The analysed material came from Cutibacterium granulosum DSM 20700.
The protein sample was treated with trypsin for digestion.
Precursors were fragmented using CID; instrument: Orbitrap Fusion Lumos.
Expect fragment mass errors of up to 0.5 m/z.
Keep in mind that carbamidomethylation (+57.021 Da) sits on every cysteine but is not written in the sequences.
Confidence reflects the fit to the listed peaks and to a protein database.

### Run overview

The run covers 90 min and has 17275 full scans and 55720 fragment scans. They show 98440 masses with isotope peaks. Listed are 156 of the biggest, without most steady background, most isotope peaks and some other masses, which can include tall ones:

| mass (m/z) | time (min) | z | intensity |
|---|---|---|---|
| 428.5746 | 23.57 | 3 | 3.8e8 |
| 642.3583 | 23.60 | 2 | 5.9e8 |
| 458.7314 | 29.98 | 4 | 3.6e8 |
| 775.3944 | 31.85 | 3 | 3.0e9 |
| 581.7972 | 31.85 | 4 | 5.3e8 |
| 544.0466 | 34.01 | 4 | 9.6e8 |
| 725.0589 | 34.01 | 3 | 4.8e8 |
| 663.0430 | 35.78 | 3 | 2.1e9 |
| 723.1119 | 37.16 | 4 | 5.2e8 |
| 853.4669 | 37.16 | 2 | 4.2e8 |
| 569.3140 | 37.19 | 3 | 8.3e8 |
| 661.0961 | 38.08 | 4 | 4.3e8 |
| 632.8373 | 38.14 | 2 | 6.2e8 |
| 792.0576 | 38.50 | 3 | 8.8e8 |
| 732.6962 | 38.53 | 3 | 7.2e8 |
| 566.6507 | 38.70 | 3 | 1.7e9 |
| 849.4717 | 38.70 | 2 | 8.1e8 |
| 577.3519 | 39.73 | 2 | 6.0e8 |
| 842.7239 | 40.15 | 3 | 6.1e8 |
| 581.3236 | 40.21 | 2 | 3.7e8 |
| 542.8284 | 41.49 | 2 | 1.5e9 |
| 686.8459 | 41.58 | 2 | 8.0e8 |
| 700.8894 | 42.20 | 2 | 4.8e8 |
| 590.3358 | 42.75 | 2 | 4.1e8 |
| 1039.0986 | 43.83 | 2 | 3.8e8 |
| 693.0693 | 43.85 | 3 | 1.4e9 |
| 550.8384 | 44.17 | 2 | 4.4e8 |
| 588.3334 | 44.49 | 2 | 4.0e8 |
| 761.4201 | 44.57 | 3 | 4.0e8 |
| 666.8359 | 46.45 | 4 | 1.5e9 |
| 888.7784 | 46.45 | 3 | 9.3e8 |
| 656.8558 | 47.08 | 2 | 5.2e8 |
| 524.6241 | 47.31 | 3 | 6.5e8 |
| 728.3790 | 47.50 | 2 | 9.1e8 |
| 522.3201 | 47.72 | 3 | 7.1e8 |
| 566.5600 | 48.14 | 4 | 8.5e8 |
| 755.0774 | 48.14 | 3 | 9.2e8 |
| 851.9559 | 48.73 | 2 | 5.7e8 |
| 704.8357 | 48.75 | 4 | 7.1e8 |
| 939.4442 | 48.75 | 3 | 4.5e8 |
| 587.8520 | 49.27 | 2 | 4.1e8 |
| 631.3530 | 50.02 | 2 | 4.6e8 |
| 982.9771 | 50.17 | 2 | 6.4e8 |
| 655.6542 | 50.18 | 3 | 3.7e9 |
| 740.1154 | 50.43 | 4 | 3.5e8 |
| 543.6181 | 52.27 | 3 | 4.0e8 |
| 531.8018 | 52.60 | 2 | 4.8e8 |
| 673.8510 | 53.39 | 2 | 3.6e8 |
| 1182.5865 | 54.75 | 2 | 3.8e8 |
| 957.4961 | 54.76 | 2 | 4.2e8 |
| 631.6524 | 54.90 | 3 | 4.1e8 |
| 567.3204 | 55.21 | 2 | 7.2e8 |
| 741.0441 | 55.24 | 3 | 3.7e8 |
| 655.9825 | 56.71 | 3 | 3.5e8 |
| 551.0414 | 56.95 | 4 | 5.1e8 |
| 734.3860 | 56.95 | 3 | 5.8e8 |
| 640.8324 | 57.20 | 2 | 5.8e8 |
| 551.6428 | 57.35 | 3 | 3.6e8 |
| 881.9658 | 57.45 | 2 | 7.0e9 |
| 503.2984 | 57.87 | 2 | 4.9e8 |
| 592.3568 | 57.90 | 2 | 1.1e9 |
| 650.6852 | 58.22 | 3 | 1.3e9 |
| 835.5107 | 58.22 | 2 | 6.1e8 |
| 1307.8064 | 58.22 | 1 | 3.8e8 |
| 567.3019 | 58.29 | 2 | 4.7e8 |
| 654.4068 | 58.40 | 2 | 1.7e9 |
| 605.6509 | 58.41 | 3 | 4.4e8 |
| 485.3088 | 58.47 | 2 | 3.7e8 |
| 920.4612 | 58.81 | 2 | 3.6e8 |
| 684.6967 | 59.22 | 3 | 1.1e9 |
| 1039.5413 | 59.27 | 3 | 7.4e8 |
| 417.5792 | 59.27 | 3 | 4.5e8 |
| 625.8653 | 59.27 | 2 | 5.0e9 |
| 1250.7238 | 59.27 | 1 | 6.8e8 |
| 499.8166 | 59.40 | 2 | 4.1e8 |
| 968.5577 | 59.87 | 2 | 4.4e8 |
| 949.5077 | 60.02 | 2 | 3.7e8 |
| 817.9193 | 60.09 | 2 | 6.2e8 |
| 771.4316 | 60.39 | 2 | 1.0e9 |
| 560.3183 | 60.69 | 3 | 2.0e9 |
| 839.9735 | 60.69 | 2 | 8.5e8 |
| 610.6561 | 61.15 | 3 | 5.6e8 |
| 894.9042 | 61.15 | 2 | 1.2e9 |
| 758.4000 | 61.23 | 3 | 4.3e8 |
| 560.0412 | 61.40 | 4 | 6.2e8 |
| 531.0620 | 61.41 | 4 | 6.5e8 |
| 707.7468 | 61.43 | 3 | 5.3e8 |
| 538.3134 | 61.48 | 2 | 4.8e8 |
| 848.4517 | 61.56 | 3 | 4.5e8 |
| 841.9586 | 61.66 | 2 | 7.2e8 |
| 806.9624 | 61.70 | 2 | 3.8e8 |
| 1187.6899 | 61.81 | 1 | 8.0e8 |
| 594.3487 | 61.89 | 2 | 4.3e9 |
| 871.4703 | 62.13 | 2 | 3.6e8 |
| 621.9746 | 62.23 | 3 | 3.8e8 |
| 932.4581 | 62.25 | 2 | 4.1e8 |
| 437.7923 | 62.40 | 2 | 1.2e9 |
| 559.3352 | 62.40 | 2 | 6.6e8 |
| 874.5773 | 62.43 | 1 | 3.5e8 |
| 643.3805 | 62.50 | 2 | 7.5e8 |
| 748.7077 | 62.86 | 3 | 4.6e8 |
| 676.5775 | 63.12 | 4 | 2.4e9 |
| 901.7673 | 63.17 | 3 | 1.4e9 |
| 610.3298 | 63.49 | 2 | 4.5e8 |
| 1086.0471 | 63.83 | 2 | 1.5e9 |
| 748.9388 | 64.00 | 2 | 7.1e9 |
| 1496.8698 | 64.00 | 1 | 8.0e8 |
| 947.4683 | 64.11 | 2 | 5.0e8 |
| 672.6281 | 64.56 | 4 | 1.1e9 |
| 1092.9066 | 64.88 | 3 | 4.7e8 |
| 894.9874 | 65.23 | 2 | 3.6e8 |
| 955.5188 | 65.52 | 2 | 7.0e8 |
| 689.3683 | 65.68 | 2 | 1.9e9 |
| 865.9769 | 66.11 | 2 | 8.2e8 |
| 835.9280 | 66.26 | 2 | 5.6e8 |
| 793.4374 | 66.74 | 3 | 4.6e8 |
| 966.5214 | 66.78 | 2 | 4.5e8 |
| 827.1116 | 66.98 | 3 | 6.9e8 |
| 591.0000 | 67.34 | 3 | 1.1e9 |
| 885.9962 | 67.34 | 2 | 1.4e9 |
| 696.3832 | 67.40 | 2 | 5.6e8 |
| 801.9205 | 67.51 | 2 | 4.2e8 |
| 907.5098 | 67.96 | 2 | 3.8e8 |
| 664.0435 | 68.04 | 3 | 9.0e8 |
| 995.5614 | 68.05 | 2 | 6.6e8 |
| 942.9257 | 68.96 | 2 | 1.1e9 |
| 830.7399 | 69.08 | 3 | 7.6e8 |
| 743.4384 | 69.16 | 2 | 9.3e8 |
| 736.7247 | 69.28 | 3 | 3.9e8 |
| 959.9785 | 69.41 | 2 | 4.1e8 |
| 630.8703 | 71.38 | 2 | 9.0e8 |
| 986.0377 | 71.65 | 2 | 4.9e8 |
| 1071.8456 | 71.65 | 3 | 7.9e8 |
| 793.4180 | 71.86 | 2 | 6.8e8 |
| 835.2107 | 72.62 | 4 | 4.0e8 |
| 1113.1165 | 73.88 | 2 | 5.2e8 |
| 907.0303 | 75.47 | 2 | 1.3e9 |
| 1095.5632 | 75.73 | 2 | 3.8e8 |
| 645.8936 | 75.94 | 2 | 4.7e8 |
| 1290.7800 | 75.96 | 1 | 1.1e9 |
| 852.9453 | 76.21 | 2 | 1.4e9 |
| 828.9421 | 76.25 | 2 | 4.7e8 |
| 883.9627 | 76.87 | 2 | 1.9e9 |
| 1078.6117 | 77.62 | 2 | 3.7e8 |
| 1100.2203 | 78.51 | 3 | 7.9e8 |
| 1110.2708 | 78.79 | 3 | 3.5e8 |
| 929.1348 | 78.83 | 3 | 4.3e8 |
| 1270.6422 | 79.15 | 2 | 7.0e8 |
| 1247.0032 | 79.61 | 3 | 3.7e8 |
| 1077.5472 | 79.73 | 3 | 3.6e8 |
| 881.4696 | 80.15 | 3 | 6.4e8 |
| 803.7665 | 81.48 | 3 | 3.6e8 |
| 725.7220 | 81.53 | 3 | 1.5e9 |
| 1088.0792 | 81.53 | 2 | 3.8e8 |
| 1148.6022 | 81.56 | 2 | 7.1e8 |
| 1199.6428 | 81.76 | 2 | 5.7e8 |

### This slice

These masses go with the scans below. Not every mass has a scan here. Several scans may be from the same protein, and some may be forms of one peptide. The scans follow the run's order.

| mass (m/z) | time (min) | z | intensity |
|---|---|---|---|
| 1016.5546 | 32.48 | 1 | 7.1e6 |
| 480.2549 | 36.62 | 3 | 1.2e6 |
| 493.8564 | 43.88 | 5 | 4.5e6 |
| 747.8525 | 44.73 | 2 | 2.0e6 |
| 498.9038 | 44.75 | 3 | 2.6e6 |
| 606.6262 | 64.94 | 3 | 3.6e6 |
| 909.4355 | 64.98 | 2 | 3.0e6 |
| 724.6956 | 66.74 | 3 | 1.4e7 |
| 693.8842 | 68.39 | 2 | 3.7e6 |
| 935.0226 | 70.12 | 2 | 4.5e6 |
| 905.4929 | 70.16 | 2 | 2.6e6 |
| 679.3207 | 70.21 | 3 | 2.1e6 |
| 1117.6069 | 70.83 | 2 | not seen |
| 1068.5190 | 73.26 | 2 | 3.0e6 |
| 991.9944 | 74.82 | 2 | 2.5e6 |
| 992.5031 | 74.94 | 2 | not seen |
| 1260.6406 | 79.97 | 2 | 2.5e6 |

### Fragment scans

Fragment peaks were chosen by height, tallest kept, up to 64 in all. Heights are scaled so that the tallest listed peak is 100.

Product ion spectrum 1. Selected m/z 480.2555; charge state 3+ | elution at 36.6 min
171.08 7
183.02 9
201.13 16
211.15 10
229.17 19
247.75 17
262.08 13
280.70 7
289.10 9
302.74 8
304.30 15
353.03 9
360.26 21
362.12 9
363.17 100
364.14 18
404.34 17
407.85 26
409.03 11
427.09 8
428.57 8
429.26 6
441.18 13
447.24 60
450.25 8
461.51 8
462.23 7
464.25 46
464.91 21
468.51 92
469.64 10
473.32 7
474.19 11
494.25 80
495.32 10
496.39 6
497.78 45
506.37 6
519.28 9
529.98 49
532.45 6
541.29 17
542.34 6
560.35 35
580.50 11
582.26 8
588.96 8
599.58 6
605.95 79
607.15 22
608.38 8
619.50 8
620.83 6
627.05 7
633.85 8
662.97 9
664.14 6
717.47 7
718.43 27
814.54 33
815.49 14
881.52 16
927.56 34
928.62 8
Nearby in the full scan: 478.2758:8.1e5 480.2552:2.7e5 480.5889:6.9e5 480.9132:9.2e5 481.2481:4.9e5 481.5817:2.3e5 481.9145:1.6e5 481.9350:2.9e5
Identified fragments: y2 +SR (262.08) | y3 +T (363.17) | y4 +M (494.25) | y4++ (247.75) | y5++ +I (304.30) | y11++ (605.95) | y11+++ (404.34) | b2 +EV (229.17) | b7++ (353.03) | b9++ +QI (473.32) | b2-H2O (211.15) | b8-H2O++ (407.85) | b9-H2O++ (464.25) | b10-H2O++ (529.98) | b11-H2O++ (580.50) | a2 (201.13) | y3 iso1 (364.14) | y4 iso1 (495.32)
Putative peptide: EVPAHLGQIMTSR
Estimated probability: 75%
Source protein: Putative ABC transporter (H641_08038, U1F827), if the peptide is right

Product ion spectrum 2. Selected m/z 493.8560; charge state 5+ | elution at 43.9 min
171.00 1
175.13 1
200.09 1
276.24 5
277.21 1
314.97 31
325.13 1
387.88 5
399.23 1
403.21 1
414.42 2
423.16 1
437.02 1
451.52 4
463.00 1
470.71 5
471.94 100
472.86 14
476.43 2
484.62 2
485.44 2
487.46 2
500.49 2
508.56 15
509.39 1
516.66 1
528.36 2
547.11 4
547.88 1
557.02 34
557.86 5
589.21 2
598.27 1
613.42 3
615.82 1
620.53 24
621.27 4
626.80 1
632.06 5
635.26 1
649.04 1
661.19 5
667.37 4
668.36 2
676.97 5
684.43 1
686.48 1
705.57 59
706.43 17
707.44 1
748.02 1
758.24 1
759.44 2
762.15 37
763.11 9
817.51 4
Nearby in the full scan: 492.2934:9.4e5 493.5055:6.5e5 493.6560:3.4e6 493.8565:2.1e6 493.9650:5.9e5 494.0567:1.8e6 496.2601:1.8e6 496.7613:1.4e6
Identified fragments: y2 +TR (276.24) | y7++ (387.88) | y9++ +PA (471.94) | y11++ +GL (557.02) | y12++ +L (613.42) | b10++ (620.53) | b11++ +L (676.97) | b12++ +G (705.57) | b13++ +L (762.15) | b13+++ (508.56) | y14-H2O++ (759.44)
Putative peptide: RLGDDEKDYFLGLPATGKPDTR with an M+1 precursor
Estimated probability: 90%
Source protein: NADH-quinone oxidoreductase subunit I (nuoI, U1EXG8)

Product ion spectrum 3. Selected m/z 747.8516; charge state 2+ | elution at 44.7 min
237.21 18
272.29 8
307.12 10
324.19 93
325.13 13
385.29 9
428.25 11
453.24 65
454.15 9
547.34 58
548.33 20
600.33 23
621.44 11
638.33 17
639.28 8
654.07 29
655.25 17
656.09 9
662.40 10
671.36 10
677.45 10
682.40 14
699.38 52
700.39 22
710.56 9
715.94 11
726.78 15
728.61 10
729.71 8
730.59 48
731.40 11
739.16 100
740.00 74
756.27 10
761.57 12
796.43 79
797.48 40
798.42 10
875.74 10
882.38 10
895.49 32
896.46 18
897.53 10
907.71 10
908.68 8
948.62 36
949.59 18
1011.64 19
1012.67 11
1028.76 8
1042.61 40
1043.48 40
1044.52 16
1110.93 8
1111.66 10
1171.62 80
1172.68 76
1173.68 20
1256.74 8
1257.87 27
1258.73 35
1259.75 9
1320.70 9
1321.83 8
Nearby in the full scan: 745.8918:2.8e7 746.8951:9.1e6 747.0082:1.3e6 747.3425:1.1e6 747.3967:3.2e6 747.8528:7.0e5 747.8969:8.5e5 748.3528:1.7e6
Identified fragments: y5 (638.33) | y7 +GT (796.43) | y8 +V (895.49) | y9 +F (1042.61) | y10 +E (1171.62) | b2 +WH (324.19) | b4 +EF (600.33) | b5 +V (699.38) | b6 +G (756.27) | b11 (1320.70) | a5 (671.36) | y3 or b3 (453.24) | precursor-H2O++ (739.16) | y5 iso1 (639.28) | b5 iso1 (700.39) | y7 iso1 (797.48) | b11 iso1 (1321.83)
Putative peptide: WHEFVGTGQFMR
Estimated probability: 99%
Source protein: Putative ABC transporter (H641_08038, U1F827)

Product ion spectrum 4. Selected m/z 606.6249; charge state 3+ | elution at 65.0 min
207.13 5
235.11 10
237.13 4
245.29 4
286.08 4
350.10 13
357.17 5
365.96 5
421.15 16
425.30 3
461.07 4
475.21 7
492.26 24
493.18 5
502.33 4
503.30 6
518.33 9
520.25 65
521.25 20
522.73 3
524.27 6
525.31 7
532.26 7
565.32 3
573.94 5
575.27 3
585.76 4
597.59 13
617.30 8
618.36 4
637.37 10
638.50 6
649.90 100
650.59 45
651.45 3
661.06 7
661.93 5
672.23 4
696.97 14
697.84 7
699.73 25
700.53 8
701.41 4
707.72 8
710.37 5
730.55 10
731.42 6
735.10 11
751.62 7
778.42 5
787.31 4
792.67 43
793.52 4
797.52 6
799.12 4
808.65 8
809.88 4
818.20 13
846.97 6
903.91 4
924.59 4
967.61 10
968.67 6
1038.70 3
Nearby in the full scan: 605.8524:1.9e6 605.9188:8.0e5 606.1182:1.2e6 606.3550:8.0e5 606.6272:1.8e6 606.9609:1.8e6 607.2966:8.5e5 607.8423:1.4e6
Identified fragments: y5 (503.30) | y11++ (649.90) | y12++ +V (699.73) | y13++ +A (735.10) | y14++ +D (792.67) | b2 +YA (235.11) | b3 +D (350.10) | b4 +A (421.15) | b5 +V (520.25) | b6 +P (617.30) | y4-NH3 (357.17) | b5-H2O (502.33) | a2 (207.13) | a5 (492.26) | b5 iso1 (521.25)
Putative peptide: YADAVPWDFLHEAAGR
Estimated probability: 90%
Source protein: Putative ABC transporter (H641_08038, U1F827)

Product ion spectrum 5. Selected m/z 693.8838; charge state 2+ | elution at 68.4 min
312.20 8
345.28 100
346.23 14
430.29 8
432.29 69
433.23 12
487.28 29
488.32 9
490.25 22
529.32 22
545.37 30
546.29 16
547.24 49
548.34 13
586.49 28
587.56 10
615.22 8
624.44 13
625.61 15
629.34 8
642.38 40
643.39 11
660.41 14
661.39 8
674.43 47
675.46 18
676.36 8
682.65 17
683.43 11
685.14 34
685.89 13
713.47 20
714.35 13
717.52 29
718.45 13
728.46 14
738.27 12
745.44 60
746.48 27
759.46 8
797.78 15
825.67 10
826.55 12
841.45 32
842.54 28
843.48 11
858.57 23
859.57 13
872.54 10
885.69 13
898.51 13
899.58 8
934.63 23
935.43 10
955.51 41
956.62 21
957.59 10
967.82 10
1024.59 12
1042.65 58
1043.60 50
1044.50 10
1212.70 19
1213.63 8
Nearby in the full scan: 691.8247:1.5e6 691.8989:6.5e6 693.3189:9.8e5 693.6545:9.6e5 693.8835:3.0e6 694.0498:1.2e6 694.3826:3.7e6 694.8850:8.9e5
Identified fragments: y3 +GLR (345.28) | y4 +S (432.29) | y5 +L (545.37) | y6 +E (674.43) | y7 +A (745.44) | y8 +L (858.57) | b5 (529.32) | b6 +L (642.38) | b7 +A (713.47) | b9 +EL (955.51) | b10 +S (1042.65) | b12 +GL (1212.70) | y7-NH3 (728.46) | b6-H2O (624.44) | b10-H2O (1024.59) | precursor-H2O++ (685.14) | y4 iso1 (433.23) | b6 iso1 (643.39) | y6 iso1 (675.46) | y7 iso1 (746.48) | y8 iso1 (859.57) | b9 iso1 (956.62) | b12 iso1 (1213.63)
Putative peptide: GTQELLAELSGLR
Estimated probability: 99%
Source protein: Putative ABC transporter (H641_08038, U1F827)

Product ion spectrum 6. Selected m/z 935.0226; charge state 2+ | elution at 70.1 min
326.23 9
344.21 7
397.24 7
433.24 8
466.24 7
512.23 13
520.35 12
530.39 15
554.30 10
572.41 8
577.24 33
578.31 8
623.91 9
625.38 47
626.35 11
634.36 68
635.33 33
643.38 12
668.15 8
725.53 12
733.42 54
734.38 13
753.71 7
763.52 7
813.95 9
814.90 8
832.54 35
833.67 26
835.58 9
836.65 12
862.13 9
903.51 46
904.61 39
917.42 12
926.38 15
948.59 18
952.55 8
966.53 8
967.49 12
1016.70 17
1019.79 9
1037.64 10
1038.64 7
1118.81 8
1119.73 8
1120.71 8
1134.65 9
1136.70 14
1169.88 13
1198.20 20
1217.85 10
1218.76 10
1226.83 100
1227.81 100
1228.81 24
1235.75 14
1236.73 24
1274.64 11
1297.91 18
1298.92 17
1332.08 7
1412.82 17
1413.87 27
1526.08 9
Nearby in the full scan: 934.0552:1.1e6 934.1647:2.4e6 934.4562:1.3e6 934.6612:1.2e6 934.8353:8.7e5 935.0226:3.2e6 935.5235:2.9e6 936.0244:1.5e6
Identified fragments: y5 (433.24) | y6 +S (520.35) | y7 +G (577.24) | y8 +G (634.36) | y9 +V (733.42) | y10 +V (832.54) | y11 +A (903.51) | y12 +L (1016.70) | y14 +PL (1226.83) | y15 +A (1297.91) | y16 +D (1412.82) | y17++ +I (763.52) | y18++ +T (813.95) | b3 +LET (344.21) | b5 +ID (572.41) | b6 +A (643.38) | b9 +PLL (966.53) | b10 +A (1037.64) | b11 +V (1136.70) | b12 +V (1235.75) | b3-H2O (326.23) | b5-H2O (554.30) | b6-H2O (625.38) | b8-H2O (835.58) | b9-H2O (948.59) | b11-H2O (1118.81) | precursor-H2O++ (926.38) | y7 iso1 (578.31) | b6-H2O iso1 (626.35) | y8 iso1 (635.33) | y9 iso1 (734.38) | b10 iso1 (1038.64) | y15 iso1 (1298.92)
Putative peptide: LETIDAPLLAVVGGSTGAGK
Estimated probability: 99%
Source protein: Putative ABC transporter (H641_08038, U1F827)

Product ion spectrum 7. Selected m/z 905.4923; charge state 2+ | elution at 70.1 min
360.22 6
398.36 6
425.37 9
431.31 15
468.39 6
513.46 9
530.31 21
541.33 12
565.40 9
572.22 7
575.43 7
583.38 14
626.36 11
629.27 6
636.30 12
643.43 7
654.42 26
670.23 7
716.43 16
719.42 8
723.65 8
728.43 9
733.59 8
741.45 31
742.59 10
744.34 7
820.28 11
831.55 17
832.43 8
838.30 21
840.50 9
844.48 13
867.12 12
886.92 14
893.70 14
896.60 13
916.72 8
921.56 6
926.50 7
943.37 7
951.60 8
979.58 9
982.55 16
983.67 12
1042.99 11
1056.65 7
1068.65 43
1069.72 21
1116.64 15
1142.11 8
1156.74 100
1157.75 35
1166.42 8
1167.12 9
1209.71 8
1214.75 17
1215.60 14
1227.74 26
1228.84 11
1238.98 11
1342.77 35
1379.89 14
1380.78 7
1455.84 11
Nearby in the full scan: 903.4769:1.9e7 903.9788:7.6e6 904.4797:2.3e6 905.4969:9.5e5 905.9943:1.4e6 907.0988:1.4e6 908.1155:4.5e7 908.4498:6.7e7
Identified fragments: y3 +ANR (360.22) | y4 +A (431.31) | y7 +SVV (716.43) | y8 +D (831.55) | y11 +PDI (1156.74) | y12 +A (1227.74) | y13 +D (1342.77) | y14 +L (1455.84) | y14++ (728.43) | b5 (468.39) | b6 +D (583.38) | b7 +A (654.42) | b10 +PDI (979.58) | b14 (1379.89) | y5-NH3 (513.46) | y9-H2O (926.50) | y12-H2O (1209.71) | b6-H2O (565.40) | b8-H2O (733.59) | a8 (723.65) | a10 (951.60) | y5 or y10++ (530.31) | precursor-H2O++ (896.60) | y8 iso1 (832.43) | y11 iso1 (1157.75) | y12 iso1 (1228.84) | b14 iso1 (1380.78)
Putative peptide: GLALLDAPDIDSVVAANR
Estimated probability: 99%
Source protein: Putative ABC transporter (H641_08038, U1F827)

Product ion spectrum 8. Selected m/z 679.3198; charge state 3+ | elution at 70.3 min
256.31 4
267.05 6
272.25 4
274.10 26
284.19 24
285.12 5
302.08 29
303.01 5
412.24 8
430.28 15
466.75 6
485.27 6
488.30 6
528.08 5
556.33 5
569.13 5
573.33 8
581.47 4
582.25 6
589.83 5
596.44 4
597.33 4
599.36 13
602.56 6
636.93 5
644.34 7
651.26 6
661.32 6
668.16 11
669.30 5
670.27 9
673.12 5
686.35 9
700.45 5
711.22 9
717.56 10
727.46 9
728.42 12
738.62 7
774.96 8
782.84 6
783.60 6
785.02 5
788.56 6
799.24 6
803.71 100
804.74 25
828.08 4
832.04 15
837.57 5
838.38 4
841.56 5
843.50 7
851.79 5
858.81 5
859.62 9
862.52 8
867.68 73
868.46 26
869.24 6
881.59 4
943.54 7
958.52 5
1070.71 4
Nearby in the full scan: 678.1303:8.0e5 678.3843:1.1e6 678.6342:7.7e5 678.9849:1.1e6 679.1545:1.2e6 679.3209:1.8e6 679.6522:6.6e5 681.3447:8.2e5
Identified fragments: y8 (862.52) | y12++ (668.16) | y13++ +V (717.56) | y14++ +D (774.96) | y15++ +G (803.71) | y16++ +Q (867.68) | b2 +DW (302.08) | b3 +Q (430.28) | b2-H2O (284.19) | b3-H2O (412.24) | a2 (274.10)
Putative peptide: DWQGDVMELVAGEGMNKR with an M+1 precursor
Estimated probability: 90%
Source protein: Putative ABC transporter (H641_08038, U1F827)

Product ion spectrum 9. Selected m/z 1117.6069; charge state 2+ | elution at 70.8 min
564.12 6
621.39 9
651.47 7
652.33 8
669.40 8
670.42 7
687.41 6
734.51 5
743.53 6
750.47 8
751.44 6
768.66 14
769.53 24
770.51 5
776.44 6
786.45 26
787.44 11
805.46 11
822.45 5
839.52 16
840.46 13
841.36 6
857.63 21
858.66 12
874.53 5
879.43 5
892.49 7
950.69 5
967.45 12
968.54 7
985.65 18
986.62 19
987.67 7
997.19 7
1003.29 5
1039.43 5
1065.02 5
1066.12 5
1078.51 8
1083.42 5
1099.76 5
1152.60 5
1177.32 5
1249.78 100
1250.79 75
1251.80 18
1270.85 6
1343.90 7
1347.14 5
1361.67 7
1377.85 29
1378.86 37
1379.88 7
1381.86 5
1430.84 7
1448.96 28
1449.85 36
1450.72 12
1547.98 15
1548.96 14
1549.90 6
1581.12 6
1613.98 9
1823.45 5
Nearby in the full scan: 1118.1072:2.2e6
Identified fragments: y7 (621.39) | y8 +L (734.51) | y9 +A (805.46) | y10 +S (892.49) | y12 +FL (1152.60) | y13 +P (1249.78) | y14 +Q (1377.85) | y15 +A (1448.96) | y16 +V (1547.98) | b7 (687.41) | b8 +V (786.45) | b9 +A (857.63) | b10 +Q (985.65) | b16 (1613.98) | y10-H2O (874.53) | y15-H2O (1430.84) | b7-H2O (669.40) | b8-H2O (768.66) | b8-NH3 (769.53) | b9-H2O (839.52) | b8-NH3 iso1 (770.51) | b8 iso1 (787.44) | b9 iso1 (858.66) | y13 iso1 (1250.79) | y16 iso1 (1548.96)
Putative peptide: TNVVTTAVAQPFLSALGATSASK
Estimated probability: 90%
Source protein: Transcriptional regulator (H641_04991, U1EYV0)

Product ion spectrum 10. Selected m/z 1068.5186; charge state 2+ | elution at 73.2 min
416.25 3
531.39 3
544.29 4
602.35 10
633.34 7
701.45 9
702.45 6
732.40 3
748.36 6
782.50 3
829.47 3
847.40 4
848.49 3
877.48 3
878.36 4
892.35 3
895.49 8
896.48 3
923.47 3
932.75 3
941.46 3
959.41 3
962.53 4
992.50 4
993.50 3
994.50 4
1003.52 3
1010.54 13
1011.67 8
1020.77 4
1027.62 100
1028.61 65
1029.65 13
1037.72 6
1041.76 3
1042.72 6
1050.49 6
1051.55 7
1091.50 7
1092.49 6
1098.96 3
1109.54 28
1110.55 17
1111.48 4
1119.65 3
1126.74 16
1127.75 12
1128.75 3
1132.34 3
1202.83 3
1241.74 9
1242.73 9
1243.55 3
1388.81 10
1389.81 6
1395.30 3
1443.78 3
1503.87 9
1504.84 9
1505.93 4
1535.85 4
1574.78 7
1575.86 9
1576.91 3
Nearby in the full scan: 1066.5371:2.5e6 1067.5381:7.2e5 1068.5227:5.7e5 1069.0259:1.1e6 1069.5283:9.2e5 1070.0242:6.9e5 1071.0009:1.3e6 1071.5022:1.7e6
Identified fragments: y3 +QLR (416.25) | y4 +D (531.39) | y5 +A (602.35) | y6 +V (701.45) | y7 +Q (829.47) | y9 +PT (1027.62) | y10 +V (1126.74) | y11 +D (1241.74) | y12 +F (1388.81) | y13 +D (1503.87) | y14 +A (1574.78) | b6 (633.34) | b7 +D (748.36) | b8 +F (895.49) | b9 +D (1010.54) | b10 +V (1109.54) | b5-H2O (544.29) | b8-H2O (877.48) | b9-H2O (992.50) | b10-H2O (1091.50) | b8 iso1 (896.48) | b9-H2O iso1 (993.50) | b9 iso1 (1011.67) | y9 iso1 (1028.61) | b10-H2O iso1 (1092.49) | b10 iso1 (1110.55) | y10 iso1 (1127.75) | y12 iso1 (1389.81) | y13 iso1 (1504.84)
Putative peptide: FDDALADFDVPTQVADQLR
Estimated probability: 99%
Source protein: Putative ABC transporter (H641_08038, U1F827)

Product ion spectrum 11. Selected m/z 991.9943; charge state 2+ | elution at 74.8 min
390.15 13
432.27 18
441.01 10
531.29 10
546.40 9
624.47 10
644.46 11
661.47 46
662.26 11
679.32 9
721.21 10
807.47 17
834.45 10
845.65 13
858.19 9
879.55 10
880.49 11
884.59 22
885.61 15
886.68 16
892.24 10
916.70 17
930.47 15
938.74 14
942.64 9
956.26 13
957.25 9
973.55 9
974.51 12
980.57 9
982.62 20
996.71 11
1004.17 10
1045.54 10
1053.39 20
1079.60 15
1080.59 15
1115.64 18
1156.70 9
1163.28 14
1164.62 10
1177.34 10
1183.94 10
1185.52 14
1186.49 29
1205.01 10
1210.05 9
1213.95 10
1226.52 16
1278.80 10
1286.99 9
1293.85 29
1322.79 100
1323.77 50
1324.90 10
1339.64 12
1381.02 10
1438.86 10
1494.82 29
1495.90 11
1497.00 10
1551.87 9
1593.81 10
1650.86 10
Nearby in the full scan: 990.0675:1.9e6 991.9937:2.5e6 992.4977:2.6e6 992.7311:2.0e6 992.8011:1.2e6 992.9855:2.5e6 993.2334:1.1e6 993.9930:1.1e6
Identified fragments: y4 (432.27) | y5 +V (531.29) | y6 +L (644.46) | y7 +Y (807.47) | y8 +M (938.74) | y9 +D (1053.39) | y12 +PAT (1322.79) | y14 +GD (1494.82) | y15 +V (1593.81) | b3 +LFE (390.15) | b5 +VG (546.40) | b6 +D (661.47) | b9 +PAT (930.47) | b10 +D (1045.54) | b12 +MY (1339.64) | b14 +LV (1551.87) | b15 +V (1650.86) | y12 iso1 (1323.77) | y14 iso1 (1495.90)
Putative peptide: LFEVGDPATDMYLVVEGK
Estimated probability: 99%
Source protein: Transcriptional regulator (H641_04991, U1EYV0)

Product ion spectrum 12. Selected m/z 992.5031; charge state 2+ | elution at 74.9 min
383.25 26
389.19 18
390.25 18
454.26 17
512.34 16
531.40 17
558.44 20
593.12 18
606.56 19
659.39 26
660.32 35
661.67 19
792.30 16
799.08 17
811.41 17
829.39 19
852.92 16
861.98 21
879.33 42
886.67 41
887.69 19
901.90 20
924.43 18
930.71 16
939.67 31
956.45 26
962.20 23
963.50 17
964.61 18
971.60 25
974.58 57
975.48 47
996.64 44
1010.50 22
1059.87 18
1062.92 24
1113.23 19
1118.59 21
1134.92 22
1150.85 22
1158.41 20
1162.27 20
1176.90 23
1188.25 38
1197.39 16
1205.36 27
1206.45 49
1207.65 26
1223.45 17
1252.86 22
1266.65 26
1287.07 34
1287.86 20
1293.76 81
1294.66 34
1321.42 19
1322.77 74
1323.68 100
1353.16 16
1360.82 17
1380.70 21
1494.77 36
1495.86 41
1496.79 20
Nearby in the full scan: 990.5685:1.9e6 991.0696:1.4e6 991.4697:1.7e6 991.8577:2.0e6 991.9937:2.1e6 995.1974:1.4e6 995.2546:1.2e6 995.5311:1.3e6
Identified fragments: y5 (531.40) | y12 (1322.77) | y14 +GD (1494.77) | y16++ +EV (861.98) | b3 +LFE (390.25) | b8 (829.39) | b8-H2O (811.41) | b11-H2O (1158.41) | y14 iso1 (1495.86)
Putative peptide: LFEVGDPATDMYLVVEGK with an M+1 precursor
Estimated probability: 55%
Source protein: Transcriptional regulator (H641_04991, U1EYV0), if the peptide is right

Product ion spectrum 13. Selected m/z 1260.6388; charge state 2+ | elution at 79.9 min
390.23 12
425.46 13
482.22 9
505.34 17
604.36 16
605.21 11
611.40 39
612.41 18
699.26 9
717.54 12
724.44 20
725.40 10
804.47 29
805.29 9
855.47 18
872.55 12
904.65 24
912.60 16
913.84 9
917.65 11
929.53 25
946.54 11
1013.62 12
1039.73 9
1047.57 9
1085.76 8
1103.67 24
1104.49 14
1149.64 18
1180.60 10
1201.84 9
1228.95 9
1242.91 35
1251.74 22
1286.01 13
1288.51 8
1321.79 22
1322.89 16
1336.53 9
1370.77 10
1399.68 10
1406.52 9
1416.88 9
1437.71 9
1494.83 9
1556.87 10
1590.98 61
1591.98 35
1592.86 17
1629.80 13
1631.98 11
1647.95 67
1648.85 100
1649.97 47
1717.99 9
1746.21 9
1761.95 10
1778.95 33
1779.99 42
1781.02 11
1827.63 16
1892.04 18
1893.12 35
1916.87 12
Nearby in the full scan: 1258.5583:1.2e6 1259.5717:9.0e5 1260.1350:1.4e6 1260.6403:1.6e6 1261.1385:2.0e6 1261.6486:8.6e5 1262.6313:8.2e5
Identified fragments: y4 (390.23) | y5 +D (505.34) | y6 +V (604.36) | y7 +L (717.54) | y8 +S (804.47) | y9 +L (917.65) | y11 +GE (1103.67) | y13 +AF (1321.79) | y16 +PGD (1590.98) | y17 +G (1647.95) | y18 +M (1778.95) | y19 +L (1892.04) | y19++ (946.54) | y20++ +W (1039.73) | b7 (872.55) | b8 +G (929.53) | b13 (1416.88) | y11-H2O (1085.76) | y18-NH3 (1761.95) | b4-NH3 (425.46) | b5-NH3 (611.40) | b6-NH3 (724.44) | b7-NH3 (855.47) | b8-NH3 (912.60) | b11-H2O (1180.60) | b13-NH3 (1399.68) | b5-NH3 iso1 (612.41) | b6-NH3 iso1 (725.40) | y8 iso1 (805.29) | y11 iso1 (1104.49) | y13 iso1 (1322.89) | y16 iso1 (1591.98) | y18 iso1 (1779.99)
Putative peptide: QSLLWLMGPGDAFGELSLVDGGTR with an M+1 precursor
Estimated probability: 99%
Source protein: Transcriptional regulator (H641_04991, U1EYV0)

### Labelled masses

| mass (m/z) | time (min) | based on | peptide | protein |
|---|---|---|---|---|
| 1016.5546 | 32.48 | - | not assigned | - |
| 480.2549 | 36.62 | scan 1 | EVPAHLGQIMTSR (uncertain) | Putative ABC transporter (U1F827), if the peptide is right |
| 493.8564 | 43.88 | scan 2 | RLGDDEKDYFLGLPATGKPDTR with an M+1 precursor | nuoI |
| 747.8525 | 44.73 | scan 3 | WHEFVGTGQFMR | Putative ABC transporter (U1F827) |
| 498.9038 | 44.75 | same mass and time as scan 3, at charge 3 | WHEFVGTGQFMR | Putative ABC transporter (U1F827) |
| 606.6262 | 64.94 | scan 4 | YADAVPWDFLHEAAGR | Putative ABC transporter (U1F827) |
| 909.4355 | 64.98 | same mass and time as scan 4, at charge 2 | YADAVPWDFLHEAAGR | Putative ABC transporter (U1F827) |
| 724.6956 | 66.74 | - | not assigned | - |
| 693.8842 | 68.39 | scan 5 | GTQELLAELSGLR | Putative ABC transporter (U1F827) |
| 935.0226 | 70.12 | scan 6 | LETIDAPLLAVVGGSTGAGK | Putative ABC transporter (U1F827) |
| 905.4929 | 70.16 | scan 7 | GLALLDAPDIDSVVAANR | Putative ABC transporter (U1F827) |
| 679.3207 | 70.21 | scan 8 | DWQGDVMELVAGEGMNKR with an M+1 precursor | Putative ABC transporter (U1F827) |
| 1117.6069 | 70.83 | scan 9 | TNVVTTAVAQPFLSALGATSASK | Transcriptional regulator (U1EYV0) |
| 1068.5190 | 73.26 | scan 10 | FDDALADFDVPTQVADQLR | Putative ABC transporter (U1F827) |
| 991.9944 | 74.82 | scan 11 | LFEVGDPATDMYLVVEGK | Transcriptional regulator (U1EYV0) |
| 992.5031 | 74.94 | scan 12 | LFEVGDPATDMYLVVEGK with an M+1 precursor (uncertain) | Transcriptional regulator (U1EYV0), if the peptide is right |
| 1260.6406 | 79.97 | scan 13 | QSLLWLMGPGDAFGELSLVDGGTR with an M+1 precursor | Transcriptional regulator (U1EYV0) |

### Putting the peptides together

- Scans 3, 4, 5, 6, 7, 8 and 10: 7 peptides of Putative ABC transporter (H641_08038, U1F827). These scans cover residues 2-14, 51-70, 140-157, 179-194, 336-347, 435-452 and 534-552 of its 619 residues. Scan 1 may belong here too.
- Scans 9, 11 and 13: 3 peptides of Transcriptional regulator (H641_04991, U1EYV0). These scans cover residues 2-24, 40-57 and 74-97 of its 234 residues. Scan 12 may belong here too.